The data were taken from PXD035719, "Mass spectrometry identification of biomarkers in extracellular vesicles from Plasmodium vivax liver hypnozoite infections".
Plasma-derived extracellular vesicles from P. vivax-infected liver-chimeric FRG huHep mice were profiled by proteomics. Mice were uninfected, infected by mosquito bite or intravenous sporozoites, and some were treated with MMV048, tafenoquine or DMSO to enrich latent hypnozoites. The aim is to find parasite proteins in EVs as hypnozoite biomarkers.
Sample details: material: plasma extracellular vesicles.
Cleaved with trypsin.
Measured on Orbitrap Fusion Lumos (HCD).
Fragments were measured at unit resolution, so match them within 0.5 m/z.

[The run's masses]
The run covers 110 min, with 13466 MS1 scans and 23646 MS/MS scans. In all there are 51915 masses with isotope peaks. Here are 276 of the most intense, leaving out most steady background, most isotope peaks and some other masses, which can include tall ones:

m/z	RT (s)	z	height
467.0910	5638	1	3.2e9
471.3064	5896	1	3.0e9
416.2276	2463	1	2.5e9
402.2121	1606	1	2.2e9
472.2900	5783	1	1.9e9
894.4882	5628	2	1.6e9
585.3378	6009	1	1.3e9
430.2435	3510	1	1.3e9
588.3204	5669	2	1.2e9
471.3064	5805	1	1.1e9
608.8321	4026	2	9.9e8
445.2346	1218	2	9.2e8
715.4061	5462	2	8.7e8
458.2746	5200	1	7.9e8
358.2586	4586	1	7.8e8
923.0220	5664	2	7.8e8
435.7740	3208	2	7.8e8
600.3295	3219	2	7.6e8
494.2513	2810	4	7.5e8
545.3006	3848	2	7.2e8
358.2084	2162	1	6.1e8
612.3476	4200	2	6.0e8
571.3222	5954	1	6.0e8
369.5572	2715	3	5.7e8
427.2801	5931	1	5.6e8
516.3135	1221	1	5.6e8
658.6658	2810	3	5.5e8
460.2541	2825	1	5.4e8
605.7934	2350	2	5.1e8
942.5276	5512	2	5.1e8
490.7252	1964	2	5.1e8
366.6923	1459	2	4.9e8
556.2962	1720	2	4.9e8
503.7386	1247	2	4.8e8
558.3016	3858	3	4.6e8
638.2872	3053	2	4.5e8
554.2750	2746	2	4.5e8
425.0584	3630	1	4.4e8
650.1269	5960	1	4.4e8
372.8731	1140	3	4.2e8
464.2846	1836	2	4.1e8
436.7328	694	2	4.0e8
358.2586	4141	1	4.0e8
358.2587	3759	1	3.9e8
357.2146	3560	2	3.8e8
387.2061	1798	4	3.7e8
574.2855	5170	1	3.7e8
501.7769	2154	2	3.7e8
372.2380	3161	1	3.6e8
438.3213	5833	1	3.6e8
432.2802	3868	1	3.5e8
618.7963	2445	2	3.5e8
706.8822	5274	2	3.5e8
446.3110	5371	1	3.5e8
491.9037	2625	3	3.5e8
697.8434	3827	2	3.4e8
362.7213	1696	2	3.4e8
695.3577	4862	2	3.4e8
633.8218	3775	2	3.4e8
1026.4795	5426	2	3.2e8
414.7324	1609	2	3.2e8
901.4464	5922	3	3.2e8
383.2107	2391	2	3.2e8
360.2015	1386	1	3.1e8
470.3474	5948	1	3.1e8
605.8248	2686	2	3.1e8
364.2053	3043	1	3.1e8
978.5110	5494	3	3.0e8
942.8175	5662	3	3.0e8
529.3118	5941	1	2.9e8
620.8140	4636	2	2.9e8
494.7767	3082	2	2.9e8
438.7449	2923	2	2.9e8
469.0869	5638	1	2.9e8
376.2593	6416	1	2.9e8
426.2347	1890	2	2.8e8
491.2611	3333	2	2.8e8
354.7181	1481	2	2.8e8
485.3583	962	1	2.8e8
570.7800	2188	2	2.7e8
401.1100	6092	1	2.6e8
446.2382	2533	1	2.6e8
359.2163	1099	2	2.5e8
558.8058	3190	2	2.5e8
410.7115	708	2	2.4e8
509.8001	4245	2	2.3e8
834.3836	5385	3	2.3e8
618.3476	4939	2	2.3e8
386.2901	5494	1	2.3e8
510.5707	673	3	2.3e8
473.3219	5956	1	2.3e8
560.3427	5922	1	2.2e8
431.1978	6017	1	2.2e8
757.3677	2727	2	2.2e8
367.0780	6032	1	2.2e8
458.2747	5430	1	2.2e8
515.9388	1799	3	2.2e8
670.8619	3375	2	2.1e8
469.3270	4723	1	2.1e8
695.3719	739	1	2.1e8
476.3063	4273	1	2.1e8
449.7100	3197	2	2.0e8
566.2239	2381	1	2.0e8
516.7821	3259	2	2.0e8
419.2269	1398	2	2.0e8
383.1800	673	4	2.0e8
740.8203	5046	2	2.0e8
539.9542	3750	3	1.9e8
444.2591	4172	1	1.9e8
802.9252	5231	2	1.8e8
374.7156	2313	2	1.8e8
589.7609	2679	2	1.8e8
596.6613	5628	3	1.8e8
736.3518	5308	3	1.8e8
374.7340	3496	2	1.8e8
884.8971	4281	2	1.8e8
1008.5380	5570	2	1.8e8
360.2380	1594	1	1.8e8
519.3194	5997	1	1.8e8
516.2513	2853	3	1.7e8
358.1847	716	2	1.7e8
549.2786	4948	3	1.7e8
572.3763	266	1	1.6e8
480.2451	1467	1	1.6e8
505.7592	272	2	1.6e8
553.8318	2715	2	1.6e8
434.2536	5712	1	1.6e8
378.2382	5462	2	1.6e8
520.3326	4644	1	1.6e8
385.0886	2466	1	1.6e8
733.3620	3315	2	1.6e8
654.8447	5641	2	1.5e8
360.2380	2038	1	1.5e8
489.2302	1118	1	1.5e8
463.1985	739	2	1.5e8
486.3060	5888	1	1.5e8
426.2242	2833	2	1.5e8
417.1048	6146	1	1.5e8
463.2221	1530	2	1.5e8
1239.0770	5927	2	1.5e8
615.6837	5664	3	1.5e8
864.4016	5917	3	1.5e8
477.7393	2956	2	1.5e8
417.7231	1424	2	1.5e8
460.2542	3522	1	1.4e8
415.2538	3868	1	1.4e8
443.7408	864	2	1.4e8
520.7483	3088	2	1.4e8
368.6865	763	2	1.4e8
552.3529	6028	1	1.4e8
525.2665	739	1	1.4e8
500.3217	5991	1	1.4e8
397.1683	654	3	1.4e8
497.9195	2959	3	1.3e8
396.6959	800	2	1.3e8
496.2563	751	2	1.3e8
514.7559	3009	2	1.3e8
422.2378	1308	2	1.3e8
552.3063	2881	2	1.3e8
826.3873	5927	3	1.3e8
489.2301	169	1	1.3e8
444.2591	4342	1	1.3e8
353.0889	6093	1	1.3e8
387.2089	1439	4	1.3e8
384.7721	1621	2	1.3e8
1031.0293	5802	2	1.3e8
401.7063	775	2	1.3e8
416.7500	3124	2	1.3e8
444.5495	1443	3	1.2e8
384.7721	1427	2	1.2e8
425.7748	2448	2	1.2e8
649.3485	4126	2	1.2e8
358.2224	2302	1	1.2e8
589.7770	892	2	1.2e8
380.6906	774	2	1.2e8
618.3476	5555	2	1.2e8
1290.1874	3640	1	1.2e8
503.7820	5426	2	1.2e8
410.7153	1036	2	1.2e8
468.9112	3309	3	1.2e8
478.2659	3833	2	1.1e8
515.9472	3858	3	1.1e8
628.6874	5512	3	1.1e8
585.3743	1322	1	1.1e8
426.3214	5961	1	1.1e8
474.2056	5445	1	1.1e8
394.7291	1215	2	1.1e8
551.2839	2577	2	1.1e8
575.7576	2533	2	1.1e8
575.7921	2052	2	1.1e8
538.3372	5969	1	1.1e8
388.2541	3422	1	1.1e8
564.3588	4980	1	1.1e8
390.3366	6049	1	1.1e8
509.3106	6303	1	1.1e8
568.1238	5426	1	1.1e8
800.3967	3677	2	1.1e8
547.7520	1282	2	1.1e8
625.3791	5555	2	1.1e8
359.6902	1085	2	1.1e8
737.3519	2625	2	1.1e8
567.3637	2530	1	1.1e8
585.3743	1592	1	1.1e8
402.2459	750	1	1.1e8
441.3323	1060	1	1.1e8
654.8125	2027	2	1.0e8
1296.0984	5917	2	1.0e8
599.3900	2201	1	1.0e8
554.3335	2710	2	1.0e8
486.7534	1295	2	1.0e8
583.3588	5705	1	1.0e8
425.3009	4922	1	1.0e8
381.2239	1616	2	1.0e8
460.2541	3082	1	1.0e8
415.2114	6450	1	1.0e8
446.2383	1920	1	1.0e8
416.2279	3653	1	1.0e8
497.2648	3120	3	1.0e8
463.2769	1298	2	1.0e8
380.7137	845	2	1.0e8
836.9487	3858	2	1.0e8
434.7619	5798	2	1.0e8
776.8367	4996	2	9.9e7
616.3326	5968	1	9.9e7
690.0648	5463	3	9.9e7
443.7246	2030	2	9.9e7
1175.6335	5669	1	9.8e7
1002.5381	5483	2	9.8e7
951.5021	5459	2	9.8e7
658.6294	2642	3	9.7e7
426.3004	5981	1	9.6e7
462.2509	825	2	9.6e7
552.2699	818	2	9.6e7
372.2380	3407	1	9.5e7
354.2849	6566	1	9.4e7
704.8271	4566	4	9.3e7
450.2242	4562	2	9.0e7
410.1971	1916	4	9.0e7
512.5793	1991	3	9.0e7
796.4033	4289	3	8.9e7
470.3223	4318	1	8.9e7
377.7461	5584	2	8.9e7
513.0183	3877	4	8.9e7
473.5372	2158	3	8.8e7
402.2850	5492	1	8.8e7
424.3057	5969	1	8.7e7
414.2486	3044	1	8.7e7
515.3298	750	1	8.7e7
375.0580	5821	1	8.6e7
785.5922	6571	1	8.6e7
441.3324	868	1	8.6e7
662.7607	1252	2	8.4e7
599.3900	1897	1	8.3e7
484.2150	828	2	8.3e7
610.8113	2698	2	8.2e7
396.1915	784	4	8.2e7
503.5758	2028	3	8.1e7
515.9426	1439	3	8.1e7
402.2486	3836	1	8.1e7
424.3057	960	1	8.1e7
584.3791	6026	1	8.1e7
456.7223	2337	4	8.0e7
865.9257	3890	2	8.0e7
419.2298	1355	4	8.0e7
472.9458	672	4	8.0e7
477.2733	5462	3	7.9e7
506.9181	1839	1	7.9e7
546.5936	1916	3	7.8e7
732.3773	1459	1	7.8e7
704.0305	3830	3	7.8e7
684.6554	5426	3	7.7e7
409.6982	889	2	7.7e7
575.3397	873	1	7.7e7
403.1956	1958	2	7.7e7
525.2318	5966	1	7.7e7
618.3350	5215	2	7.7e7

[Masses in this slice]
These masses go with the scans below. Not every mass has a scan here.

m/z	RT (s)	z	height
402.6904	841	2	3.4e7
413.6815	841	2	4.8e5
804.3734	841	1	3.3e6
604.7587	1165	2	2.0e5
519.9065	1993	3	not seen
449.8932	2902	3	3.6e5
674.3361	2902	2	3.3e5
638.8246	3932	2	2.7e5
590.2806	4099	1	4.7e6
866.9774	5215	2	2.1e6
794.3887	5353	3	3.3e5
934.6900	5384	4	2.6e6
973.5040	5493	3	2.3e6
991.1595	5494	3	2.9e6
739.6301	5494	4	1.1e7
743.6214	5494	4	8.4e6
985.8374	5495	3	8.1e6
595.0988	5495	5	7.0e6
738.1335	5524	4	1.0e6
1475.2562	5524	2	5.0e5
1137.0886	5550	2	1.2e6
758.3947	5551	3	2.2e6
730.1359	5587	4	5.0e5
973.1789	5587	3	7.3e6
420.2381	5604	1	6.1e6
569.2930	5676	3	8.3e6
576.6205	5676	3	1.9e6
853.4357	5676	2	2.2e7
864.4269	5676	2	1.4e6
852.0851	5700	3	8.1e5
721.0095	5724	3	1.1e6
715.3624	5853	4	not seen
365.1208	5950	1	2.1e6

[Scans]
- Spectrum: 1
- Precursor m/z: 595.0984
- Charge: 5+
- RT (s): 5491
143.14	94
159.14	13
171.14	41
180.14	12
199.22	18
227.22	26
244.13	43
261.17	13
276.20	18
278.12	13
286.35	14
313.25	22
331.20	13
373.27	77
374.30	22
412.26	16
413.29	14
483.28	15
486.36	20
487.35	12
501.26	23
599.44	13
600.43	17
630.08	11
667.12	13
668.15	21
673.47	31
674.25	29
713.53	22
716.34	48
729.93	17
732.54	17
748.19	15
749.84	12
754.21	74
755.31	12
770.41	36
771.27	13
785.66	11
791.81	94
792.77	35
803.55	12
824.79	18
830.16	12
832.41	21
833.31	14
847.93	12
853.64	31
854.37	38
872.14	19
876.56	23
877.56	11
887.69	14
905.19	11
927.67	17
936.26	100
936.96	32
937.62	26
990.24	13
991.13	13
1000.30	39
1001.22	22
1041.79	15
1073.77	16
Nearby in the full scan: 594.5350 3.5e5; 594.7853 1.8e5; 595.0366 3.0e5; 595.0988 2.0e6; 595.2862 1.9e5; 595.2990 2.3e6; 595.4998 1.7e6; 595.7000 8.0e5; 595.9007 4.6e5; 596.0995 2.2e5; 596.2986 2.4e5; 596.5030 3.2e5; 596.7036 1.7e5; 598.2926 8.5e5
Ions assigned: -
Sequence: no peptide assigned

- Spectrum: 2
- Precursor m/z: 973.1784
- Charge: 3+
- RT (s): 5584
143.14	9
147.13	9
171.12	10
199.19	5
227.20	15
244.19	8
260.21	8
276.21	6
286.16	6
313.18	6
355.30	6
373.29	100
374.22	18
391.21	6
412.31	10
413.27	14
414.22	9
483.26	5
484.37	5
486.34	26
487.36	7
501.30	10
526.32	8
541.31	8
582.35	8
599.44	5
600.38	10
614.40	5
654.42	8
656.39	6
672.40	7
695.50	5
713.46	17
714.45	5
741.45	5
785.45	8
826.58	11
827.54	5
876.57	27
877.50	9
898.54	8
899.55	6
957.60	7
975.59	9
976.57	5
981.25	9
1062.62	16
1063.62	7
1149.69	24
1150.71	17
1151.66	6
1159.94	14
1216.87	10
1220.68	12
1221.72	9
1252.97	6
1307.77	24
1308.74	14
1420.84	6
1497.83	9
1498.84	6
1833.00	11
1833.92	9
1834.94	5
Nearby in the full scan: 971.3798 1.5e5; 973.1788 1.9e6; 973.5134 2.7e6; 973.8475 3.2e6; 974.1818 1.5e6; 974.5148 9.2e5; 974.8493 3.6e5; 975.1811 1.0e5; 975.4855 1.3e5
Ions assigned: y(1) +K 147.13; y(2) +E 276.21; y(3) +P 373.29; y(4) +L 486.34; y(5) +L 599.44; y(7) +YN 876.57; y(8) +V 975.59; y(9) +S 1062.62; y(10) +S 1149.69; y(11) +A 1220.68; y(12) +S 1307.77; y(13) +L 1420.84; y(17) 1833.00; y(18)++ +K 981.25; y(21)++ +LLM 1159.94; y(23)++ +SV 1252.97; b(2) +AV 171.12; b(3) +D 286.16; b(5) +QS 501.30; b(6) +V 600.38; b(8) +LL 826.58; b(14) 1497.83; b(23)++ 1216.87; y(3)-H2O 355.30; b(5)-H2O 483.26; b(6)-H2O 582.35; a(2) 143.14; y(12)++ or y(18)+++ 654.42; y(6) or b(7) 713.46; y(3) iso1 374.22; y(4) iso1 487.36; b(8) iso1 827.54; y(7) iso1 877.50; y(8) iso1 976.57; y(9) iso1 1063.62; y(10) iso1 1150.71; y(11) iso1 1221.72; y(12) iso1 1308.74; b(14) iso1 1498.84; y(17) iso1 1833.92
Sequence: AVDQSVLLMKPDAELSASSVYNLLPEK [almost certain]

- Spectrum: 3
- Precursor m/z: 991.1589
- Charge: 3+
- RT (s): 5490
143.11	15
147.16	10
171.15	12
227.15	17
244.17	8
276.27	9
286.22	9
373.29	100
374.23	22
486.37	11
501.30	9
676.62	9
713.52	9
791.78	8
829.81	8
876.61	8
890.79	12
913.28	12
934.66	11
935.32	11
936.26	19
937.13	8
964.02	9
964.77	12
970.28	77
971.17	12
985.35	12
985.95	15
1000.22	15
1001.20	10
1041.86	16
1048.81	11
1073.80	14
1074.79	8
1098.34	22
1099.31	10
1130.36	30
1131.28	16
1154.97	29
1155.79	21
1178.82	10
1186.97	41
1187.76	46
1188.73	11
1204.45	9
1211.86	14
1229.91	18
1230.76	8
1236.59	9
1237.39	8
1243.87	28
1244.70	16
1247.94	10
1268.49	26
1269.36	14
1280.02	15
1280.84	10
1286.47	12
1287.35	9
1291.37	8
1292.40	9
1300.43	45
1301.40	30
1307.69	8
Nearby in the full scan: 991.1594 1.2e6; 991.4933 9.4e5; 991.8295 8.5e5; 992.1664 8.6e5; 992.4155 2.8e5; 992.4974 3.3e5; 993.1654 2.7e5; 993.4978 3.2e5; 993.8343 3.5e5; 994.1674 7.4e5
Against scan 2, the neutral mass is about 53.94 Da heavier. Recurring here: that scan's b(2), b(3), b(5), y(1), y(2), y(3), y(4) and y(12). Moved by the same mass, divided by the ion's charge: scan 2's b(23)++ to 1243.87, y(23)++ to 1280.02.
Ions assigned: y(1) +K 147.16; y(2) +E 276.27; y(3) +P 373.29; y(4) +L 486.37; y(12) 1307.69; y(17)++ 936.26; y(18)++ +K 1000.22; y(19)++ +M[Oxidation] 1073.80; y(22)++ +VLL 1236.59; y(23)++ +S 1280.02; y(25)+++ +DQ 934.66; b(2) +AV 171.15; b(3) +D 286.22; b(5) +QS 501.30; b(12)++ 676.62; b(20)++ 1048.81; b(23)++ +YNL 1243.87; b(24)++ +L 1300.43; b(24)-H2O++ 1291.37; a(2) 143.11; y(6) or b(7) 713.52; y(7) or b(16)++ 876.61; y(20)++ or b(21)++ 1130.36; b(22)++ or y(21)++ 1186.97; precursor-H2O+++ 985.35; y(3) iso1 374.23
Sequence: AVDQSVLLM[Oxidation]KPDAELSASSVYNLLPEK with a calcium ion in place of two protons (+37.947 Da); the site is not settled [highly likely]

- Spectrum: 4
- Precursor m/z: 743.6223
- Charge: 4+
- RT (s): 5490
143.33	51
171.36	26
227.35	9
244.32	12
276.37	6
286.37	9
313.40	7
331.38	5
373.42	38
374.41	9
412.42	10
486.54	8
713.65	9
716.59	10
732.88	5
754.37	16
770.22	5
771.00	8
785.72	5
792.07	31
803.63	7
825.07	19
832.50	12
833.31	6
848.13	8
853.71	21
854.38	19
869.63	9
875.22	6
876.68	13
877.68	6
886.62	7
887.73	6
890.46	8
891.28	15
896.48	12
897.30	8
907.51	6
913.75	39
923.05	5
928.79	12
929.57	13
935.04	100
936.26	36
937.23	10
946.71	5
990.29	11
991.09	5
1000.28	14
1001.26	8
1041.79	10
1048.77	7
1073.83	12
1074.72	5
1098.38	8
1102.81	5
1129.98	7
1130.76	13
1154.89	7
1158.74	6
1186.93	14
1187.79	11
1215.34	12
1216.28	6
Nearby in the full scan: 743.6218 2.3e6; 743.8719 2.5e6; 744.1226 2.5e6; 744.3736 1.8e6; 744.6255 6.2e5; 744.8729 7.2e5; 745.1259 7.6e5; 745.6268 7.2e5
Same neutral mass as scan 3, in a different charge state and at about the same time. A modification may sit on another residue here, which would move the fragments between the two sites. Shared peaks include that scan's b(2), b(3), b(20)++, y(2), y(3), y(4), y(18)++ and y(19)++.
Ions assigned: y(2) +EK 276.37; y(3) +P 373.42; y(4) +L 486.54; y(18)++ 1000.28; y(19)++ +M[Oxidation] 1073.83; y(21)++ +LL 1186.93; y(23)+++ +SV 853.71; y(24)+++ +Q 896.48; b(2) +AV 171.36; b(3) +D 286.37; b(20)++ 1048.77; b(18)-H2O++ 946.71; b(19)-H2O++ 990.29; a(2) 143.33; y(6) or b(7) 713.65; y(7) or b(16)++ 876.68; y(3) iso1 374.41
Sequence: AVDQSVLLM[Oxidation]KPDAELSASSVYNLLPEK, carrying a calcium ion in place of two protons (+37.947 Da) at an undetermined site [highly likely]

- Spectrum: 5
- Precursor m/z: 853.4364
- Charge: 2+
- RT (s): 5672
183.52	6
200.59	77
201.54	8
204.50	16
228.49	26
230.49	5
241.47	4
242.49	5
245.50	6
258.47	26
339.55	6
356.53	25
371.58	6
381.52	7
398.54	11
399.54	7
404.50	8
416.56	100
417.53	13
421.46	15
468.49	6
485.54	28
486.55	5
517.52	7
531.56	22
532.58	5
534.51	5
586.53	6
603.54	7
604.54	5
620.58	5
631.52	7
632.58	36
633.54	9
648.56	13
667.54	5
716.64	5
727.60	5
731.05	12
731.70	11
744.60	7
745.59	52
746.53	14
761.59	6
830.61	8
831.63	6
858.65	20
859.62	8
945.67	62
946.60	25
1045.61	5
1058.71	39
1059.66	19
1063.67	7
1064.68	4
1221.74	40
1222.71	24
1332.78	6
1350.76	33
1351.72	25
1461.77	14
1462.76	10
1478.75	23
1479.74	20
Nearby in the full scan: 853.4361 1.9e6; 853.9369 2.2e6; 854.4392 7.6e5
Ions assigned: y(2) +GK 204.50; y(4) +PD 416.56; y(5) +D 531.56; y(6) +T 632.58; y(7) +L 745.59; y(8) +I 858.65; y(9) +S 945.67; y(10) +L 1058.71; y(11) +Y 1221.74; y(12) +E 1350.76; y(13) +Q 1478.75; b(2) +NI 228.49; b(3) +Q 356.53; b(4) +E 485.54; b(5) +Y 648.56; b(6) +L 761.59; y(4)-H2O 398.54; y(7)-H2O 727.60; y(12)-H2O 1332.78; b(3)-NH3 339.55; b(4)-NH3 468.49; b(5)-NH3 631.52; b(6)-NH3 744.60; b(7)-H2O 830.61; a(2) 200.59; a(5) 620.58; y(4) iso1 417.53; b(4) iso1 486.55; y(5) iso1 532.58; y(6) iso1 633.54; y(7) iso1 746.53; y(8) iso1 859.62; y(9) iso1 946.60; y(10) iso1 1059.66; y(11) iso1 1222.71; y(12) iso1 1351.72; y(13) iso1 1479.74
Sequence: NIQEYLSILTDPDGK [almost certain]

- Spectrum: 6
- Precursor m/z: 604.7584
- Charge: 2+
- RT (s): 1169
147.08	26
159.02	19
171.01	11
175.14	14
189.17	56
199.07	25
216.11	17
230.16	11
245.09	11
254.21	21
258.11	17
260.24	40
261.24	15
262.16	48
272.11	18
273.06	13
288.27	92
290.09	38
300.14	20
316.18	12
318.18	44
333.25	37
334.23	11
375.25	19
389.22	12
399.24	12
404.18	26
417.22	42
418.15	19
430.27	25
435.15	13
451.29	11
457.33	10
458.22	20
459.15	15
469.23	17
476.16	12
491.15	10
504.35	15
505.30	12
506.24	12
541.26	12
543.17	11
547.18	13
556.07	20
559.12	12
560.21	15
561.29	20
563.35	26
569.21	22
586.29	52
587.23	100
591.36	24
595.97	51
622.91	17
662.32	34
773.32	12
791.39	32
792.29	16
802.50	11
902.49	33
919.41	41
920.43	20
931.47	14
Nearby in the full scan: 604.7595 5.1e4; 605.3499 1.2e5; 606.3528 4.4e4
Ions assigned: y(1) +K 147.08; y(2) +L 260.24; y(3) +D 375.25; y(4) +E 504.35; y(5) +S 591.36; y(6) +A 662.32; y(7) +E 791.39; y(8) +Q 919.41; b(2) +C[Carbamidomethyl]E 290.09; b(3) +Q 418.15; b(4) +E 547.18; b(2)-H2O 272.11; a(2) 262.16; precursor-H2O++ 595.97; y(7) iso1 792.29; y(8) iso1 920.43
Sequence: C[Carbamidomethyl]EQEASEDLK [almost certain]

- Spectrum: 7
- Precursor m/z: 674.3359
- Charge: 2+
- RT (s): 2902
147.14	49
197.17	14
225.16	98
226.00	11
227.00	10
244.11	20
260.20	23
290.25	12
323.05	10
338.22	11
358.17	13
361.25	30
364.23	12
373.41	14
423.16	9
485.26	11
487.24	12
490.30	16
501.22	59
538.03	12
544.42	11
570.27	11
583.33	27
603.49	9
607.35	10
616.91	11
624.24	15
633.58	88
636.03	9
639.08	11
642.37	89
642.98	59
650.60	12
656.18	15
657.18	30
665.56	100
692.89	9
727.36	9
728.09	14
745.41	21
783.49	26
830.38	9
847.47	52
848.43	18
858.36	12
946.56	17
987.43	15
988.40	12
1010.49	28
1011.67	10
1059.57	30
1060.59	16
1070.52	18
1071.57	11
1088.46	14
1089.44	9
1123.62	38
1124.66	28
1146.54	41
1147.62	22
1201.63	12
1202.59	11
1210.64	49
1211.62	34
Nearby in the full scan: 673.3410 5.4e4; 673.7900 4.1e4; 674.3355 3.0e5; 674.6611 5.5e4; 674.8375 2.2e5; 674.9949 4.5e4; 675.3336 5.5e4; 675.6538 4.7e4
Ions assigned: y(1) +K 147.14; y(2) +L 260.20; y(3) +T 361.25; y(4) +E 490.30; y(5) +L 603.49; y(7) +PM[Oxidation] 847.47; y(8) +M[Dioxidation] 1010.49; y(9) +L 1123.62; y(10) +S 1210.64; b(2) +HS 225.16; b(3) +L 338.22; b(4) +M[Dioxidation] 501.22; b(6) +PM[Oxidation] 745.41; b(7) +L 858.36; b(8) +E 987.43; b(9) +T 1088.46; b(10) +L 1201.63; b(6)-H2O 727.36; b(9)-H2O 1070.52; a(2) 197.17; a(5) 570.27; a(7) or y(7)-NH3 830.38; precursor-H2O++ 665.56; y(7) iso1 848.43; b(8) iso1 988.40; y(8) iso1 1011.67; b(9)-H2O iso1 1071.57; b(9) iso1 1089.44; y(9) iso1 1124.66; b(10) iso1 1202.59; y(10) iso1 1211.62
Sequence: HSLM[Dioxidation]PM[Oxidation]LETLK [more likely than not] / HSLM[Dioxidation]P[Oxidation]MLETLK [less likely]
Positional isomers that this scan does not fully resolve.

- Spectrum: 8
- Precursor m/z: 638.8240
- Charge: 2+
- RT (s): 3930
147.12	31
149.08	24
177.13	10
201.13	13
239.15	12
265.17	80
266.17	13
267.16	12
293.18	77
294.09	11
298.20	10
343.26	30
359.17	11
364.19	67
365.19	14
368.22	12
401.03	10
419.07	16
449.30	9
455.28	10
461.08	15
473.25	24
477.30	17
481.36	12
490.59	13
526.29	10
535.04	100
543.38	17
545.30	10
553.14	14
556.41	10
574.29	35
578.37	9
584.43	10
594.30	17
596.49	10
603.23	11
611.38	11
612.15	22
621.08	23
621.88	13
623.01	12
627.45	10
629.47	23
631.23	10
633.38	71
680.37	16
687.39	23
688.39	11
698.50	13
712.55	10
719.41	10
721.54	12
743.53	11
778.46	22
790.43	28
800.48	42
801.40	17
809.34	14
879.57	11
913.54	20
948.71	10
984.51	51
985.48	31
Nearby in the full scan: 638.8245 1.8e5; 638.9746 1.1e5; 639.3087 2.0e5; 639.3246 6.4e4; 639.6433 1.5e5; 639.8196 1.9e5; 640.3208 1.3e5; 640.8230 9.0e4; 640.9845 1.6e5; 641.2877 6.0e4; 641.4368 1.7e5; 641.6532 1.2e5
Ions assigned: y(4) 473.25; y(5) +T 574.29; y(6) +L 687.39; y(7) +L 800.48; y(8) +L 913.54; y(9) +A 984.51; b(2) +YE 293.18; b(3) +A 364.19; b(4) +L 477.30; y(4)-H2O 455.28; a(2) 265.17; a(4) 449.30; b(3) iso1 365.19; y(6) iso1 688.39; y(7) iso1 801.40; y(9) iso1 985.48
Sequence: YEALLLTHETS [almost certain]

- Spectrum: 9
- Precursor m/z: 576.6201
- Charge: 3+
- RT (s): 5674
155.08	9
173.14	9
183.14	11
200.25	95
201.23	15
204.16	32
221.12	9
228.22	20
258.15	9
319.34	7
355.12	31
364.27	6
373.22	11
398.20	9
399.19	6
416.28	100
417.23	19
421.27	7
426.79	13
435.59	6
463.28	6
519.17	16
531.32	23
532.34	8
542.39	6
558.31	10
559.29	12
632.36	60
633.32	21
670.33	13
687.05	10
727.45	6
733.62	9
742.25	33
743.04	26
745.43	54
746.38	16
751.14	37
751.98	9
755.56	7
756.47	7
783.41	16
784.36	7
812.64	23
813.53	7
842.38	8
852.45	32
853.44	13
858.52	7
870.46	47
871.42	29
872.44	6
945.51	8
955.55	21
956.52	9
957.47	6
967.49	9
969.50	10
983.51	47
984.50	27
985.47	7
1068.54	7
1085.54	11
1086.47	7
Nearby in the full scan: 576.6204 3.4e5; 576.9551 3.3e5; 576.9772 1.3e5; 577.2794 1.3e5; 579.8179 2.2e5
Compared with scan 5, this peptide measures about 21.98 Da heavier. The peaks in common include scan 5's b(2), y(2), y(4), y(5), y(6), y(7), y(8) and y(9). Shifted by that mass: scan 5's b(5) to 670.33, b(6) to 783.41.
Ions assigned: y(2) +GK 204.16; y(3) +D 319.34; y(4) +P 416.28; y(5) +D 531.32; y(6) +T 632.36; y(7) +L 745.43; y(7)++ 373.22; y(8) +I 858.52; y(9) +S 945.51; y(12)++ +E[Cation:Na]YL 687.05; y(13)++ +Q 751.14; b(2) +NI 228.22; b(5) +QE[Cation:Na]Y 670.33; b(6) +L 783.41; b(7) +S 870.46; b(8) +I 983.51; y(4)-H2O 398.20; y(7)-H2O 727.45; y(7)-H2O++ 364.27; b(7)-H2O 852.45; b(7)-H2O++ 426.79; a(2) 200.25; y(4) iso1 417.23; y(5) iso1 532.34; y(6) iso1 633.32; y(7) iso1 746.38; b(6) iso1 784.36; b(7)-H2O iso1 853.44; b(7) iso1 871.42; b(8) iso1 984.50
Sequence: NIQEYLSILTDPDGK with a sodium ion in place of a proton (+21.982 Da) (unlocalised) [highly likely]

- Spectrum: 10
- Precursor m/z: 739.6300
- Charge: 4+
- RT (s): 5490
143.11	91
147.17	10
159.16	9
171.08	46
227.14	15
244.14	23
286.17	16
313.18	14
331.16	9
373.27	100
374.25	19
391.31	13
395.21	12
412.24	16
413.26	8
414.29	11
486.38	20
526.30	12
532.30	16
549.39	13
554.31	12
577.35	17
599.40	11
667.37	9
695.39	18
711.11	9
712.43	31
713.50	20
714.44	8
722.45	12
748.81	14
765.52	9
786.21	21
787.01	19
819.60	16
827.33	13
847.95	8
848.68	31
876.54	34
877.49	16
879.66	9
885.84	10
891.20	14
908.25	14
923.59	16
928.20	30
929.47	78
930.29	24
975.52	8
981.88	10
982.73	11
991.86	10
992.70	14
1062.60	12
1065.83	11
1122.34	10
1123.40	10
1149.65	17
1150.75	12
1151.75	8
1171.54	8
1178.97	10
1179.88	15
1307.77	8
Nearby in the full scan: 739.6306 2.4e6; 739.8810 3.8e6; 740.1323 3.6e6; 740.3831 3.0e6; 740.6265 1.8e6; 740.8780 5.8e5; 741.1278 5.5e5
Relative to scan 3, this peptide measures about 15.96 Da lighter. Recurring here: that scan's b(2), b(3), y(1), y(3), y(4) and y(12). Shifted by that mass, divided by the ion's charge: scan 3's y(17)++ to 928.20, y(19)++ to 1065.83, y(25)+++ to 929.47.
Ions assigned: y(1) +K 147.17; y(3) +PE 373.27; y(4) +L 486.38; y(5) +L 599.40; y(7) +YN 876.54; y(8) +V 975.52; y(9) +S 1062.60; y(10) +S 1149.65; y(12) +SA 1307.77; y(13)++ +L 711.11; y(16)++ +DAE[Cation:Na] 879.66; y(17)++ +P 928.20; y(19)++ +M[Oxidation]K 1065.83; y(23)+++ 847.95; y(24)+++ +Q 891.20; y(25)+++ +D 929.47; b(2) +AV 171.08; b(3) +D 286.17; b(4) +Q 414.29; a(2) 143.11; b(7)-H2O or y(6)-H2O 695.39; y(21)+++ or y(14)++ 786.21; y(20)++ or b(21)++ 1122.34; y(21)++ or b(22)++ 1178.97; y(3) iso1 374.25; y(7) iso1 877.49; y(10) iso1 1150.75
Sequence: AVDQSVLLM[Oxidation]KPDAELSASSVYNLLPEK with a sodium ion in place of a proton (+21.982 Da); the site is not settled [highly likely]

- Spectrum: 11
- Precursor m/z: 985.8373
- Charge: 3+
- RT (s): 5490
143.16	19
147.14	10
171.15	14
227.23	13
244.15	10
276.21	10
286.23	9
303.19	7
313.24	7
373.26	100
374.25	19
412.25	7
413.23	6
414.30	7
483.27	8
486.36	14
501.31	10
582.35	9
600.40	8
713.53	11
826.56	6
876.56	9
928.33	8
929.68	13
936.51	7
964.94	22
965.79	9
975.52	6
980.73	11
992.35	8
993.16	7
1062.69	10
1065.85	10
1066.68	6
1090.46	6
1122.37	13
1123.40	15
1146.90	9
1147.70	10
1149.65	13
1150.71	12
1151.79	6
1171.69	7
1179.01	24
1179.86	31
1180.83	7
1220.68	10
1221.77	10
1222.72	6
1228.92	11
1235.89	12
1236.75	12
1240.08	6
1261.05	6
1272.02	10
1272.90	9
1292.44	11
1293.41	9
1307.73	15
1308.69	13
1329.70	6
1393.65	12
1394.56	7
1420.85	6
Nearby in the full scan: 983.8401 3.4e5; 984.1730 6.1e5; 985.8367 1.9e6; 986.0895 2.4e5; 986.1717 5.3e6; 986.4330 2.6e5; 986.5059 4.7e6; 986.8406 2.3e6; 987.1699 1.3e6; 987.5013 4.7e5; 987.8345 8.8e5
The same neutral mass as scan 10, in a different charge state and at about the same time. A modification may sit on another residue here, which would move the fragments between the two sites. Shared peaks include scan 10's y(4), y(7), y(8), y(9), y(10), y(12), y(17)++ and y(19)++.
Ions assigned: y(1) +K 147.14; y(2) +E 276.21; y(3) +P 373.26; y(4) +L 486.36; y(6) +NL 713.53; y(7) +Y 876.56; y(8) +V 975.52; y(9) +S 1062.69; y(10) +S 1149.65; y(11) +A 1220.68; y(12) +S 1307.73; y(13) +L 1420.85; y(17)++ 928.33; y(18)++ +K 992.35; y(19)++ +M[Oxidation] 1065.85; y(23)++ 1272.02; y(25)++ +DQ 1393.65; b(2) +AV 171.15; b(3) +D 286.23; b(4) +Q 414.30; b(5) +S 501.31; b(6) +V 600.40; b(8) +LL 826.56; b(23)++ 1235.89; b(24)++ +L 1292.44; b(5)-H2O 483.27; a(2) 143.16; b(6)-H2O or y(5)-NH3 582.35; y(20)++ or b(21)++ 1122.37; b(22)++ or y(21)++ 1179.01; y(3) iso1 374.25; y(10) iso1 1150.71; y(12) iso1 1308.69
Sequence: AVDQSVLLM[Oxidation]KPDAELSASSVYNLLPEK, carrying a sodium ion in place of a proton (+21.982 Da) at an undetermined site [highly likely]

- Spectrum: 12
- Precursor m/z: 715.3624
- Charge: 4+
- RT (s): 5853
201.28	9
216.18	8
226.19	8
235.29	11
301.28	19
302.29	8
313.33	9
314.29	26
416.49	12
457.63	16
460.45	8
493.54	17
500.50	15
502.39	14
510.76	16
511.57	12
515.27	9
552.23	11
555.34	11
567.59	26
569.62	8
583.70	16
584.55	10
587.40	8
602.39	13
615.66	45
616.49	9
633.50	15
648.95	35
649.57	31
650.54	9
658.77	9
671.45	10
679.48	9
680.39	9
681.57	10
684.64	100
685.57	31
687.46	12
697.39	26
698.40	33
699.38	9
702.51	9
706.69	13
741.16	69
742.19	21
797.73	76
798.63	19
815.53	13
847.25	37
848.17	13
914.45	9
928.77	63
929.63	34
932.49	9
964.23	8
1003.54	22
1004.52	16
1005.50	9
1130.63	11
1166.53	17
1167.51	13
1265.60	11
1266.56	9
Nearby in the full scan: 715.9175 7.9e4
Ions assigned: y(8)++ 460.45; y(10)++ +LT 567.59; y(11)++ +Y 648.95; y(13)++ +LA 741.16; y(14)++ +L 797.73; y(15)++ +V 847.25; y(16)++ +Y 928.77; y(17)++ +A 964.23; b(6) 555.34; b(9) +EM[Oxidation]T 932.49; b(10) +A 1003.54; b(11) +Y 1166.53; b(12) +V 1265.60; y(7)-NH3 815.53; b(9)-H2O 914.45; y(12)++ or b(7) 684.64; b(10) iso1 1004.52; b(11) iso1 1167.51; b(12) iso1 1266.56
Sequence: APSAEVEM[Oxidation]TAYVLLAYLTSESSRPTR [almost certain]

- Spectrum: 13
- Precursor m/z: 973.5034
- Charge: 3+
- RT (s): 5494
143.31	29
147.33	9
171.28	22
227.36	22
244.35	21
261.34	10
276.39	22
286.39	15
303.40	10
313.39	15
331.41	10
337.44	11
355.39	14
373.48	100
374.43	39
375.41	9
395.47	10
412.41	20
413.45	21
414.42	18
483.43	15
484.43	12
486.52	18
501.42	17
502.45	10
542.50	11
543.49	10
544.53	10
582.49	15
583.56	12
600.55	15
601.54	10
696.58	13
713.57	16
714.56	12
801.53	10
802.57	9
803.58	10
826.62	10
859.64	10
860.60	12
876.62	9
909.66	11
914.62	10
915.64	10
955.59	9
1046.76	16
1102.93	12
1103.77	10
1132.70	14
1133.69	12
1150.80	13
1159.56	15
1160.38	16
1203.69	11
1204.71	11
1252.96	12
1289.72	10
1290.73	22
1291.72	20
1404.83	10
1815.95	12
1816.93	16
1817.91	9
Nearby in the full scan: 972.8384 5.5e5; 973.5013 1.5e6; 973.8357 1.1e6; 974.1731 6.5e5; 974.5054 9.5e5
Relative to scan 2, this peptide measures about 0.97 Da heavier. Shared peaks include scan 2's b(5), b(6), b(8), y(1), y(2), y(3), y(4) and y(21)++.
Ions assigned: y(1) +K 147.33; y(2) +E 276.39; y(3) +P 373.48; y(4) +L 486.52; y(6) +N[Deamidated]L 714.56; y(10) 1150.80; y(21)++ 1160.38; b(2) +AV 171.28; b(3) +D 286.39; b(5) +QS 501.42; b(6) +V 600.55; b(7) +L 713.57; b(8) +L 826.62; y(3)-H2O 355.39; y(7)-H2O 859.64; y(9)-NH3 1046.76; y(10)-H2O 1132.70; b(5)-H2O 483.43; b(6)-H2O 582.49; a(2) 143.31; b(7)-NH3 or y(6)-H2O 696.58; y(10)-H2O iso1 1133.69
Sequence: AVDQSVLLMKPDAELSASSVYN[Deamidated]LLPEK [highly likely]

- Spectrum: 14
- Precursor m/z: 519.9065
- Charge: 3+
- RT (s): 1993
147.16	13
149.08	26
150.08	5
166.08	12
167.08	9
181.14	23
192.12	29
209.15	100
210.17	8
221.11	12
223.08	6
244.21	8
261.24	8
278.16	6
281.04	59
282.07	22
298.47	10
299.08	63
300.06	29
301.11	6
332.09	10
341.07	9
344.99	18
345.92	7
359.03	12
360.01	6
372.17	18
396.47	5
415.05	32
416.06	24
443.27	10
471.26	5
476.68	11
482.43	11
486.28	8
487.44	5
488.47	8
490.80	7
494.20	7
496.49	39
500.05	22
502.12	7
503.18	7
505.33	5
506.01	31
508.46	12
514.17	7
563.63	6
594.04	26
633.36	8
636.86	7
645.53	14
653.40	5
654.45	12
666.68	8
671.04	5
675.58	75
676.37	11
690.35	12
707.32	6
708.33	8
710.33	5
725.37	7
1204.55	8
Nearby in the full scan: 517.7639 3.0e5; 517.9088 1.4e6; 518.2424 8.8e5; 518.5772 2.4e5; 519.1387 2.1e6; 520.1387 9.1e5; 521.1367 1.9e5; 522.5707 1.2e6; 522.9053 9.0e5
Ions assigned: y(1) +K 147.16; y(2) +N 261.24; y(3) +A 332.09; y(5)++ +NE[Cation:Na] 299.08; y(6) +Q 725.37; y(11)++ 594.04; y(12)++ +Y 675.58; y(13)+++ +H 496.49; b(2) +AH 209.15; b(3) +Y 372.17; b(5) +GG 486.28; b(6) +F 633.36; y(6)-H2O 707.32; y(6)-NH3 708.33; a(2) 181.14; precursor-H2O+++ 514.17
Sequence: AHYGGFTVQNEANK and a sodium ion in place of a proton (+21.982 Da), position not fixed by the fragments [highly likely]

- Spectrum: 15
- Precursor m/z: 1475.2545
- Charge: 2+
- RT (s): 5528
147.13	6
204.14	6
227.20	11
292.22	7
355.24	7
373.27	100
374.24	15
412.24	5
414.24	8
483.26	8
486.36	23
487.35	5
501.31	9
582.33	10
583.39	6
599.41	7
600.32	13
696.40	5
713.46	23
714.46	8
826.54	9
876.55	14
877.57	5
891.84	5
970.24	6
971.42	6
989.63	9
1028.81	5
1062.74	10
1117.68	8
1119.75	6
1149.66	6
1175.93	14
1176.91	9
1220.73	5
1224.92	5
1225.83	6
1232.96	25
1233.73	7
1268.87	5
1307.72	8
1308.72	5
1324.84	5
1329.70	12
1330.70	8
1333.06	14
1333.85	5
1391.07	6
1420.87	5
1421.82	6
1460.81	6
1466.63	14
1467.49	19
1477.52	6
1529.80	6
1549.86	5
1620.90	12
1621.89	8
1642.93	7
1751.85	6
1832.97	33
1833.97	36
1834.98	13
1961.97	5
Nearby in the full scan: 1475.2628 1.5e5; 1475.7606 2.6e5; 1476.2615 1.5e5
Against scan 2, the neutral mass is about 31.98 Da heavier. Recurring here: that scan's y(4), y(5), y(7), y(10), y(11), y(12), y(13) and y(17). Moved by the same mass, divided by the ion's charge: scan 2's b(14) to 1529.80, b(23)++ to 1232.96, y(21)++ to 1175.93, y(23)++ to 1268.87.
Ions assigned: y(1) +K 147.13; y(3) +PE 373.27; y(4) +L 486.36; y(5) +L 599.41; y(7) +YN 876.55; y(10) +SSV 1149.66; y(11) +A 1220.73; y(12) +S 1307.72; y(13) +L 1420.87; y(14) +E 1549.86; y(15) +A 1620.90; y(17) +PD 1832.97; y(21)++ 1175.93; y(23)++ +SV 1268.87; y(24)++ +Q 1333.06; b(4) 414.24; b(5) +S 501.31; b(6) +V 600.32; b(8) +LL 826.54; b(9) +M[Dioxidation] 989.63; b(10) +K 1117.68; b(12) +PD 1329.70; b(14) +AE 1529.80; b(15) +L 1642.93; b(23)++ 1232.96; y(3)-H2O 355.24; b(5)-H2O 483.26; b(6)-H2O 582.33; b(7)-NH3 696.40; b(7) or y(6) 713.46; y(9) or y(19)++ 1062.74; precursor-H2O++ 1466.63; y(3) iso1 374.24; y(4) iso1 487.35; y(7) iso1 877.57; y(12) iso1 1308.72; b(12) iso1 1330.70; y(15) iso1 1621.89; y(17) iso1 1833.97
Sequence: AVDQSVLLM[Dioxidation]KPDAELSASSVYNLLPEK [highly likely]

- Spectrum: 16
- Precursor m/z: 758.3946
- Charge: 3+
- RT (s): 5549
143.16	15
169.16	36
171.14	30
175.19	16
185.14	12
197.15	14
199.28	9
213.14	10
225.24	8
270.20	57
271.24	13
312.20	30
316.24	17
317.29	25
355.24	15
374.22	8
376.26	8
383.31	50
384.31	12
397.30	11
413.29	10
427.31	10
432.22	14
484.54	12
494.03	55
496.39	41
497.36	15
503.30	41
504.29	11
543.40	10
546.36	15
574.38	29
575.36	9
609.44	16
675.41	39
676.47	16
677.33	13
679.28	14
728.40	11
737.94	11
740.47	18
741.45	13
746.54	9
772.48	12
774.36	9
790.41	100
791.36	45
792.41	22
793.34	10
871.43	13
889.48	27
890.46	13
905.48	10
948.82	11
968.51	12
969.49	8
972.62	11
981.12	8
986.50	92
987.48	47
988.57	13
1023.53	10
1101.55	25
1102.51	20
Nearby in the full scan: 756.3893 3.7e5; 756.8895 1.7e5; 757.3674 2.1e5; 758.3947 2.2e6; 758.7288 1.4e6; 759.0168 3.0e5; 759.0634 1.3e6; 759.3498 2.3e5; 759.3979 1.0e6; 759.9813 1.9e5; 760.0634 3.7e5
Ions assigned: y(1) +R 175.19; y(3) +AA 317.29; y(4) +D 432.22; y(5) +A 503.30; y(6) +A 574.38; y(7) +T 675.41; y(8) +D 790.41; y(9) +V 889.48; y(10) +P 986.50; y(10)++ 494.03; y(11) +D 1101.55; b(2) +AV 171.14; b(3) +V 270.20; b(4) +I 383.31; b(5) +I 496.39; b(6) +I 609.44; b(9) +M[Oxidation]DT 972.62; y(10)-H2O 968.51; a(2) 143.16; y(9)-H2O or b(8) 871.43; b(4) iso1 384.31; b(5) iso1 497.36; y(5) iso1 504.29; y(6) iso1 575.36; y(7) iso1 676.47; y(8) iso1 791.36; y(9) iso1 890.46; y(10) iso1 987.48; y(11) iso1 1102.51
Sequence: AVVIIIM[Oxidation]DTSLDPVDTAADAAR [almost certain]

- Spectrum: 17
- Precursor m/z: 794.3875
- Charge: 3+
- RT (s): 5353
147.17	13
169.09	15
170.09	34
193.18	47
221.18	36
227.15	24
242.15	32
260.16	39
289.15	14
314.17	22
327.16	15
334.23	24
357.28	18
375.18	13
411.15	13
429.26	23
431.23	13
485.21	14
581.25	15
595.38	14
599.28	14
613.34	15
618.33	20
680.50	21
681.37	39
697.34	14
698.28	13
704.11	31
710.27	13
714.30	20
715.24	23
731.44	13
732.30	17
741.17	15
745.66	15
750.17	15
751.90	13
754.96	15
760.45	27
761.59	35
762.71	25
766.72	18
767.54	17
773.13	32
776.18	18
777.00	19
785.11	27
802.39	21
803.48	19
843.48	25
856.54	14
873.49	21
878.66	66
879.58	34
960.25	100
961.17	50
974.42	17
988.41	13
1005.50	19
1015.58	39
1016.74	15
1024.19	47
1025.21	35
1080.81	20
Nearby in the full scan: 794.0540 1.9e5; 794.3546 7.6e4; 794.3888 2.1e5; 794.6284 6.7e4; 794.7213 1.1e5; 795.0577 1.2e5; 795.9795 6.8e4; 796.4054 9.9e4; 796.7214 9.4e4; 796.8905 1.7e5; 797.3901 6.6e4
Ions assigned: y(1) +K 147.17; y(2) +L 260.16; y(3) +D 375.18; y(5) +NE 618.33; y(6) +L 731.44; y(7) +A 802.39; y(12)++ 704.11; y(13)++ +D 761.59; y(15)++ +AY 878.66; y(16)++ +Y 960.25; y(17)++ +Q 1024.19; y(18)++ +L 1080.81; b(2) +GY 221.18; b(3) +L 334.23; b(8) 974.42; y(2)-H2O 242.15; y(3)-H2O 357.28; a(2) 193.18
Sequence: GYLQYAYDGRDYIALNEDLK picked at isotope +1 [almost certain]

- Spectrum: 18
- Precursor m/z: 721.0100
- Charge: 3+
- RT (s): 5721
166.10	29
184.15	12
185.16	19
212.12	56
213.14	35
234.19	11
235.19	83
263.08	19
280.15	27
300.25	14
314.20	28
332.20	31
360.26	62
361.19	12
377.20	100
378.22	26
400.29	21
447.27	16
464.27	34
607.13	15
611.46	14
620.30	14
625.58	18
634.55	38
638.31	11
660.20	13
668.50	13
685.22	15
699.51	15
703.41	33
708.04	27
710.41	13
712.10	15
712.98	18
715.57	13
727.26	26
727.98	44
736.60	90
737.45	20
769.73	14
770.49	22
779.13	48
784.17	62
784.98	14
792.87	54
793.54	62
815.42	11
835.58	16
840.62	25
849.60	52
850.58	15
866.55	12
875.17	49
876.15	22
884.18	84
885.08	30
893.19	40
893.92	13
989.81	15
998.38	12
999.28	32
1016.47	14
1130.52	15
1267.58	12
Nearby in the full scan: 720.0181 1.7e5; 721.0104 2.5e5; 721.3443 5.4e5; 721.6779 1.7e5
Ions assigned: y(1) +F 166.10; y(2) +N 280.15; y(3) +P 377.20; y(4) +S 464.27; b(2) +HP 235.19; b(9) 1016.47; b(10) +N 1130.52; b(11) +H 1267.58; b(11)++ 634.55; b(12)++ +F 708.04; b(13)++ +G 736.60; b(14)++ +L 792.87; b(15)++ +I 849.60; b(16)++ +S 893.19; y(2)-NH3 263.08; b(3)-H2O 332.20; b(16)-H2O++ 884.18; b(18)++ or b(9)-H2O 998.38; y(3) iso1 378.22
Sequence: HPDLSGFFDNHFGLISPNF [almost certain]

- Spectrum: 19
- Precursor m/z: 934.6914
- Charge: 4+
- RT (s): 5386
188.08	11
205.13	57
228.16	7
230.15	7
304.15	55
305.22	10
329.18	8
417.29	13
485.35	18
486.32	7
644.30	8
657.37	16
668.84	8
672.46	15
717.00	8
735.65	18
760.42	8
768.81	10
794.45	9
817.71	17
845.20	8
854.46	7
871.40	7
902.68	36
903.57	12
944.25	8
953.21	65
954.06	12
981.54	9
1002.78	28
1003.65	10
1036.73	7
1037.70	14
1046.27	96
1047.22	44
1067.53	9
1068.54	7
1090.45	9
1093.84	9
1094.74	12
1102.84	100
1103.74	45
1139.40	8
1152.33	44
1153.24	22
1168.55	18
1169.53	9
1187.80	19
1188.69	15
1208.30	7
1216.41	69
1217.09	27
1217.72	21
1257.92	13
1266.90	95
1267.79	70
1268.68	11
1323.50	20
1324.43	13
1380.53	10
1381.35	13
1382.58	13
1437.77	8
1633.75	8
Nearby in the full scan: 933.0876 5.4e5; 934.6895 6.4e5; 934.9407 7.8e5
Ions assigned: y(3) +YFR 485.35; y(5) +GD 657.37; y(5)++ 329.18; y(6) +H 794.45; y(9) +SGE 1067.53; y(10) +T 1168.55; y(12) +DV 1382.58; y(13)++ +H 760.42; y(14) +N 1633.75; y(14)++ 817.71; y(16)++ +GI 902.68; y(17)++ +T 953.21; y(18)++ +V 1002.78; y(18)+++ 668.84; y(19)++ +S 1046.27; y(20)++ +I 1102.84; y(20)+++ 735.65; y(21)++ +V 1152.33; y(21)+++ 768.81; y(22)++ +A 1187.80; y(23)++ +G 1216.41; y(24)++ +T 1266.90; y(25)++ +L 1323.50; y(26)++ +N 1380.53; b(2) +GM[Oxidation] 205.13; b(3) +V 304.15; b(4) +L 417.29; b(10) 1090.45; b(14)++ 717.00; b(2)-NH3 188.08; b(6)-NH3 644.30; y(3) iso1 486.32; y(9) iso1 1068.54; y(10) iso1 1169.53
Sequence: GM[Oxidation]VLDENSNNLTGAVISVTGINHDVTSGEHGDYFR picked at isotope +1 [highly likely] / GM[Oxidation]VLDENSNNLTGAVISVTGIN[Deamidated]HDVTSGEHGDYFR [less likely]
Either deamidation, or the instrument picked a heavier isotope.

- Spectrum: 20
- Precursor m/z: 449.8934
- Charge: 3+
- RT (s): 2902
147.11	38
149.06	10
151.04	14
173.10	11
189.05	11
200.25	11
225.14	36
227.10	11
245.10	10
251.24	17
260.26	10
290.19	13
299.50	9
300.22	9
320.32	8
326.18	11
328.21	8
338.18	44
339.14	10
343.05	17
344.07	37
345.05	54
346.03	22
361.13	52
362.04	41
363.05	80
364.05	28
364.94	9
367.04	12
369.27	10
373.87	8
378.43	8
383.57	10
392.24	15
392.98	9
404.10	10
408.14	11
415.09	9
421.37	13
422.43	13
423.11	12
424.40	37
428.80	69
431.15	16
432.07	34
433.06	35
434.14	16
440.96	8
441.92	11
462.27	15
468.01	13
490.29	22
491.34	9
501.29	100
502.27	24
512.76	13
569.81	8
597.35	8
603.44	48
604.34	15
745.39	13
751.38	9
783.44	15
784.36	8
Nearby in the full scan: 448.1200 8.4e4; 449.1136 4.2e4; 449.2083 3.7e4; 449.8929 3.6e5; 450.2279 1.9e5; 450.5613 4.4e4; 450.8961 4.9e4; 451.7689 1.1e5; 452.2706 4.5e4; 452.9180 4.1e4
Ions assigned: y(1) +K 147.11; y(2) +L 260.26; y(3) +T 361.13; y(4) +E 490.29; y(5) +L 603.44; y(7)++ +PM[Oxidation] 424.40; b(2) +HS 225.14; b(3) +L 338.18; b(4) +M[Dioxidation] 501.29; b(4)++ 251.24; b(6) +PM[Oxidation] 745.39; y(4) iso1 491.34; b(4) iso1 502.27; y(5) iso1 604.34
Sequence: HSLM[Dioxidation]PM[Oxidation]LETLK [highly likely]

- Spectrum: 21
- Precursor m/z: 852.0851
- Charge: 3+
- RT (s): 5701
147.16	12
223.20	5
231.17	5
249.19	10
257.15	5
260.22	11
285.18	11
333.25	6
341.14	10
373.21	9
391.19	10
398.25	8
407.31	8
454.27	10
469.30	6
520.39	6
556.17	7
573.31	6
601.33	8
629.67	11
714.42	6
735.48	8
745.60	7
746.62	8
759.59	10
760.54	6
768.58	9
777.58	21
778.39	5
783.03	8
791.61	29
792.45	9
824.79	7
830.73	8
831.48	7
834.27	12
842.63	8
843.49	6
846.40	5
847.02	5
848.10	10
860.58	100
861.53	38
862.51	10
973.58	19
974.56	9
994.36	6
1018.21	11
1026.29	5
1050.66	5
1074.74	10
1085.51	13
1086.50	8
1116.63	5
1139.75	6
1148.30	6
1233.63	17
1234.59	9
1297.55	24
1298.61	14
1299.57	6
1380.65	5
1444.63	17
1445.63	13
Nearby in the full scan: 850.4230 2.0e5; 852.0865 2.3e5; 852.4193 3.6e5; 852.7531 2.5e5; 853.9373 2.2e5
Ions assigned: -
Sequence: not identified

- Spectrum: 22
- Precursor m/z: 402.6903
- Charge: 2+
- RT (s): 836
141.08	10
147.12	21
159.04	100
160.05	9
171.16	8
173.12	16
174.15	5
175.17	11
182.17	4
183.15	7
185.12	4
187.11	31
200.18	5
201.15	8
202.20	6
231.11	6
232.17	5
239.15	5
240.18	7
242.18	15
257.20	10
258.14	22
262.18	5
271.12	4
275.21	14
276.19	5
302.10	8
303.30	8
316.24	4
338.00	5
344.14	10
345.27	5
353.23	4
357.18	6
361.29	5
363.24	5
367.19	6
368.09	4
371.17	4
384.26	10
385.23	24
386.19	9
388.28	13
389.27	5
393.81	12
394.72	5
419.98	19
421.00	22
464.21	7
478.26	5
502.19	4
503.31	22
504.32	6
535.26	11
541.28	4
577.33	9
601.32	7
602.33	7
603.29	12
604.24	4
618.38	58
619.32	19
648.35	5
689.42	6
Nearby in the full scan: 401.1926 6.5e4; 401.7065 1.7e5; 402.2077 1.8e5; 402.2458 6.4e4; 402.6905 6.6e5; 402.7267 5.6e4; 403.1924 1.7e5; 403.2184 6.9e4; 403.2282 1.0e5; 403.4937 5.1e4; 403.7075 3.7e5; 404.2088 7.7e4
Ions assigned: y(1) +K 147.12; y(2) +Q 275.21; y(3) +L 388.28; y(4) +D 503.31; y(5) +D 618.38; y(6) +A 689.42; b(2) +DA 187.11; b(3) +D 302.10; y(2)-H2O 257.20; y(2)-NH3 258.14; y(5)-NH3 601.32; a(2) 159.04; a(5) 502.19; precursor-H2O++ 393.81; y(4) iso1 504.32; y(5) iso1 619.32
Sequence: DADDLQK [almost certain]

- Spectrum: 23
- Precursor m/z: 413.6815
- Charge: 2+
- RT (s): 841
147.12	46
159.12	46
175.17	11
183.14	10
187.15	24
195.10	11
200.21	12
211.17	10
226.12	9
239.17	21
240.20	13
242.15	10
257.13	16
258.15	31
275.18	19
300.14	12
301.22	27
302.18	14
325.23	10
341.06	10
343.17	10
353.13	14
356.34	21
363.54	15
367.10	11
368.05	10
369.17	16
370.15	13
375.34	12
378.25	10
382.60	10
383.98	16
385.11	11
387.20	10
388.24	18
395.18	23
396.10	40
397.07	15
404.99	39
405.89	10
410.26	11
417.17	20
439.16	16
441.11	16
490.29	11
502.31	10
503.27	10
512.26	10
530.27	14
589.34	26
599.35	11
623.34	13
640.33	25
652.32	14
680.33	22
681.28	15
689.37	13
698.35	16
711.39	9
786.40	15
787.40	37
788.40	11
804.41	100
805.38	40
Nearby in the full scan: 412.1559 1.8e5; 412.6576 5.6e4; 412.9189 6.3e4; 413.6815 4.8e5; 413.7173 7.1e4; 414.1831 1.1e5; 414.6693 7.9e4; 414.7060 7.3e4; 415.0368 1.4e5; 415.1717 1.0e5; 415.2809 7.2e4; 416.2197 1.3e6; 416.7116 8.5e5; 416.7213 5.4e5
Relative to scan 22, this peptide measures about 21.98 Da heavier. Recurring here: scan 22's b(2), y(1), y(2), y(3) and y(4). Moved by the same mass: scan 22's y(5) to 640.33, y(6) to 711.39.
Ions assigned: y(1) +K 147.12; y(2) +Q 275.18; y(3) +L 388.24; y(4) +D 503.27; y(5) +D[Cation:Na] 640.33; y(6) +A 711.39; y(6)++ 356.34; b(2) +DA 187.15; b(4) +D[Cation:Na]D 439.16; b(6) +LQ 680.33; y(2)-NH3 258.15; y(5)-NH3 623.34; a(2) 159.12; precursor-H2O++ 404.99
Sequence: DADDLQK and a sodium ion in place of a proton (+21.982 Da), position not fixed by the fragments [highly likely]

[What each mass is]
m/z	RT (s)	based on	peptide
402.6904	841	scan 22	DADDLQK
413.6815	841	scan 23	DADDLQK with a sodium ion in place of a proton (+21.982 Da) (unlocalised)
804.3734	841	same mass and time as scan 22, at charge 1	DADDLQK
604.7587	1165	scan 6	C[Carbamidomethyl]EQEASEDLK
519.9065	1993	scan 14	AHYGGFTVQNEANK + a sodium ion in place of a proton (+21.982 Da) (site open)
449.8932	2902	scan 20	HSLM[Dioxidation]PM[Oxidation]LETLK
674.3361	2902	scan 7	HSLM[Dioxidation]PM[Oxidation]LETLK (site uncertain)
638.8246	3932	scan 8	YEALLLTHETS
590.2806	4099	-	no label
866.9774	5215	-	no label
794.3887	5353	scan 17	GYLQYAYDGRDYIALNEDLK picked at isotope +1
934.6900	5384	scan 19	GM[Oxidation]VLDENSNNLTGAVISVTGINHDVTSGEHGDYFR picked at isotope +1
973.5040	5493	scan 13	AVDQSVLLMKPDAELSASSVYN[Deamidated]LLPEK
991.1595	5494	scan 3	AVDQSVLLM[Oxidation]KPDAELSASSVYNLLPEK with a calcium ion in place of two protons (+37.947 Da); the site is not settled
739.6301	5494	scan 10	AVDQSVLLM[Oxidation]KPDAELSASSVYNLLPEK plus a sodium ion in place of a proton (+21.982 Da), site not determined
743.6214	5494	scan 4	AVDQSVLLM[Oxidation]KPDAELSASSVYNLLPEK plus a calcium ion in place of two protons (+37.947 Da), site not determined
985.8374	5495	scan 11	AVDQSVLLM[Oxidation]KPDAELSASSVYNLLPEK, carrying a sodium ion in place of a proton (+21.982 Da) at an undetermined site
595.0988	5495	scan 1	no label
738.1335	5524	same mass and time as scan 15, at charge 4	AVDQSVLLM[Dioxidation]KPDAELSASSVYNLLPEK
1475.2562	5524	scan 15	AVDQSVLLM[Dioxidation]KPDAELSASSVYNLLPEK
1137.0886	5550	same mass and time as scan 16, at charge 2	AVVIIIM[Oxidation]DTSLDPVDTAADAAR
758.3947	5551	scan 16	AVVIIIM[Oxidation]DTSLDPVDTAADAAR
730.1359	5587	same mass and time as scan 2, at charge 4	AVDQSVLLMKPDAELSASSVYNLLPEK
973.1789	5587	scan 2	AVDQSVLLMKPDAELSASSVYNLLPEK
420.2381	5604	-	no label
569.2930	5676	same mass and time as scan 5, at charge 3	NIQEYLSILTDPDGK
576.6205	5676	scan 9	NIQEYLSILTDPDGK plus a sodium ion in place of a proton (+21.982 Da), site not determined
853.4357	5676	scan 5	NIQEYLSILTDPDGK
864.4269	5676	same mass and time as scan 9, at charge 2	NIQEYLSILTDPDGK and a sodium ion in place of a proton (+21.982 Da), position not fixed by the fragments
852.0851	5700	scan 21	no label
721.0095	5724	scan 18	HPDLSGFFDNHFGLISPNF
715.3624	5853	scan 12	APSAEVEM[Oxidation]TAYVLLAYLTSESSRPTR
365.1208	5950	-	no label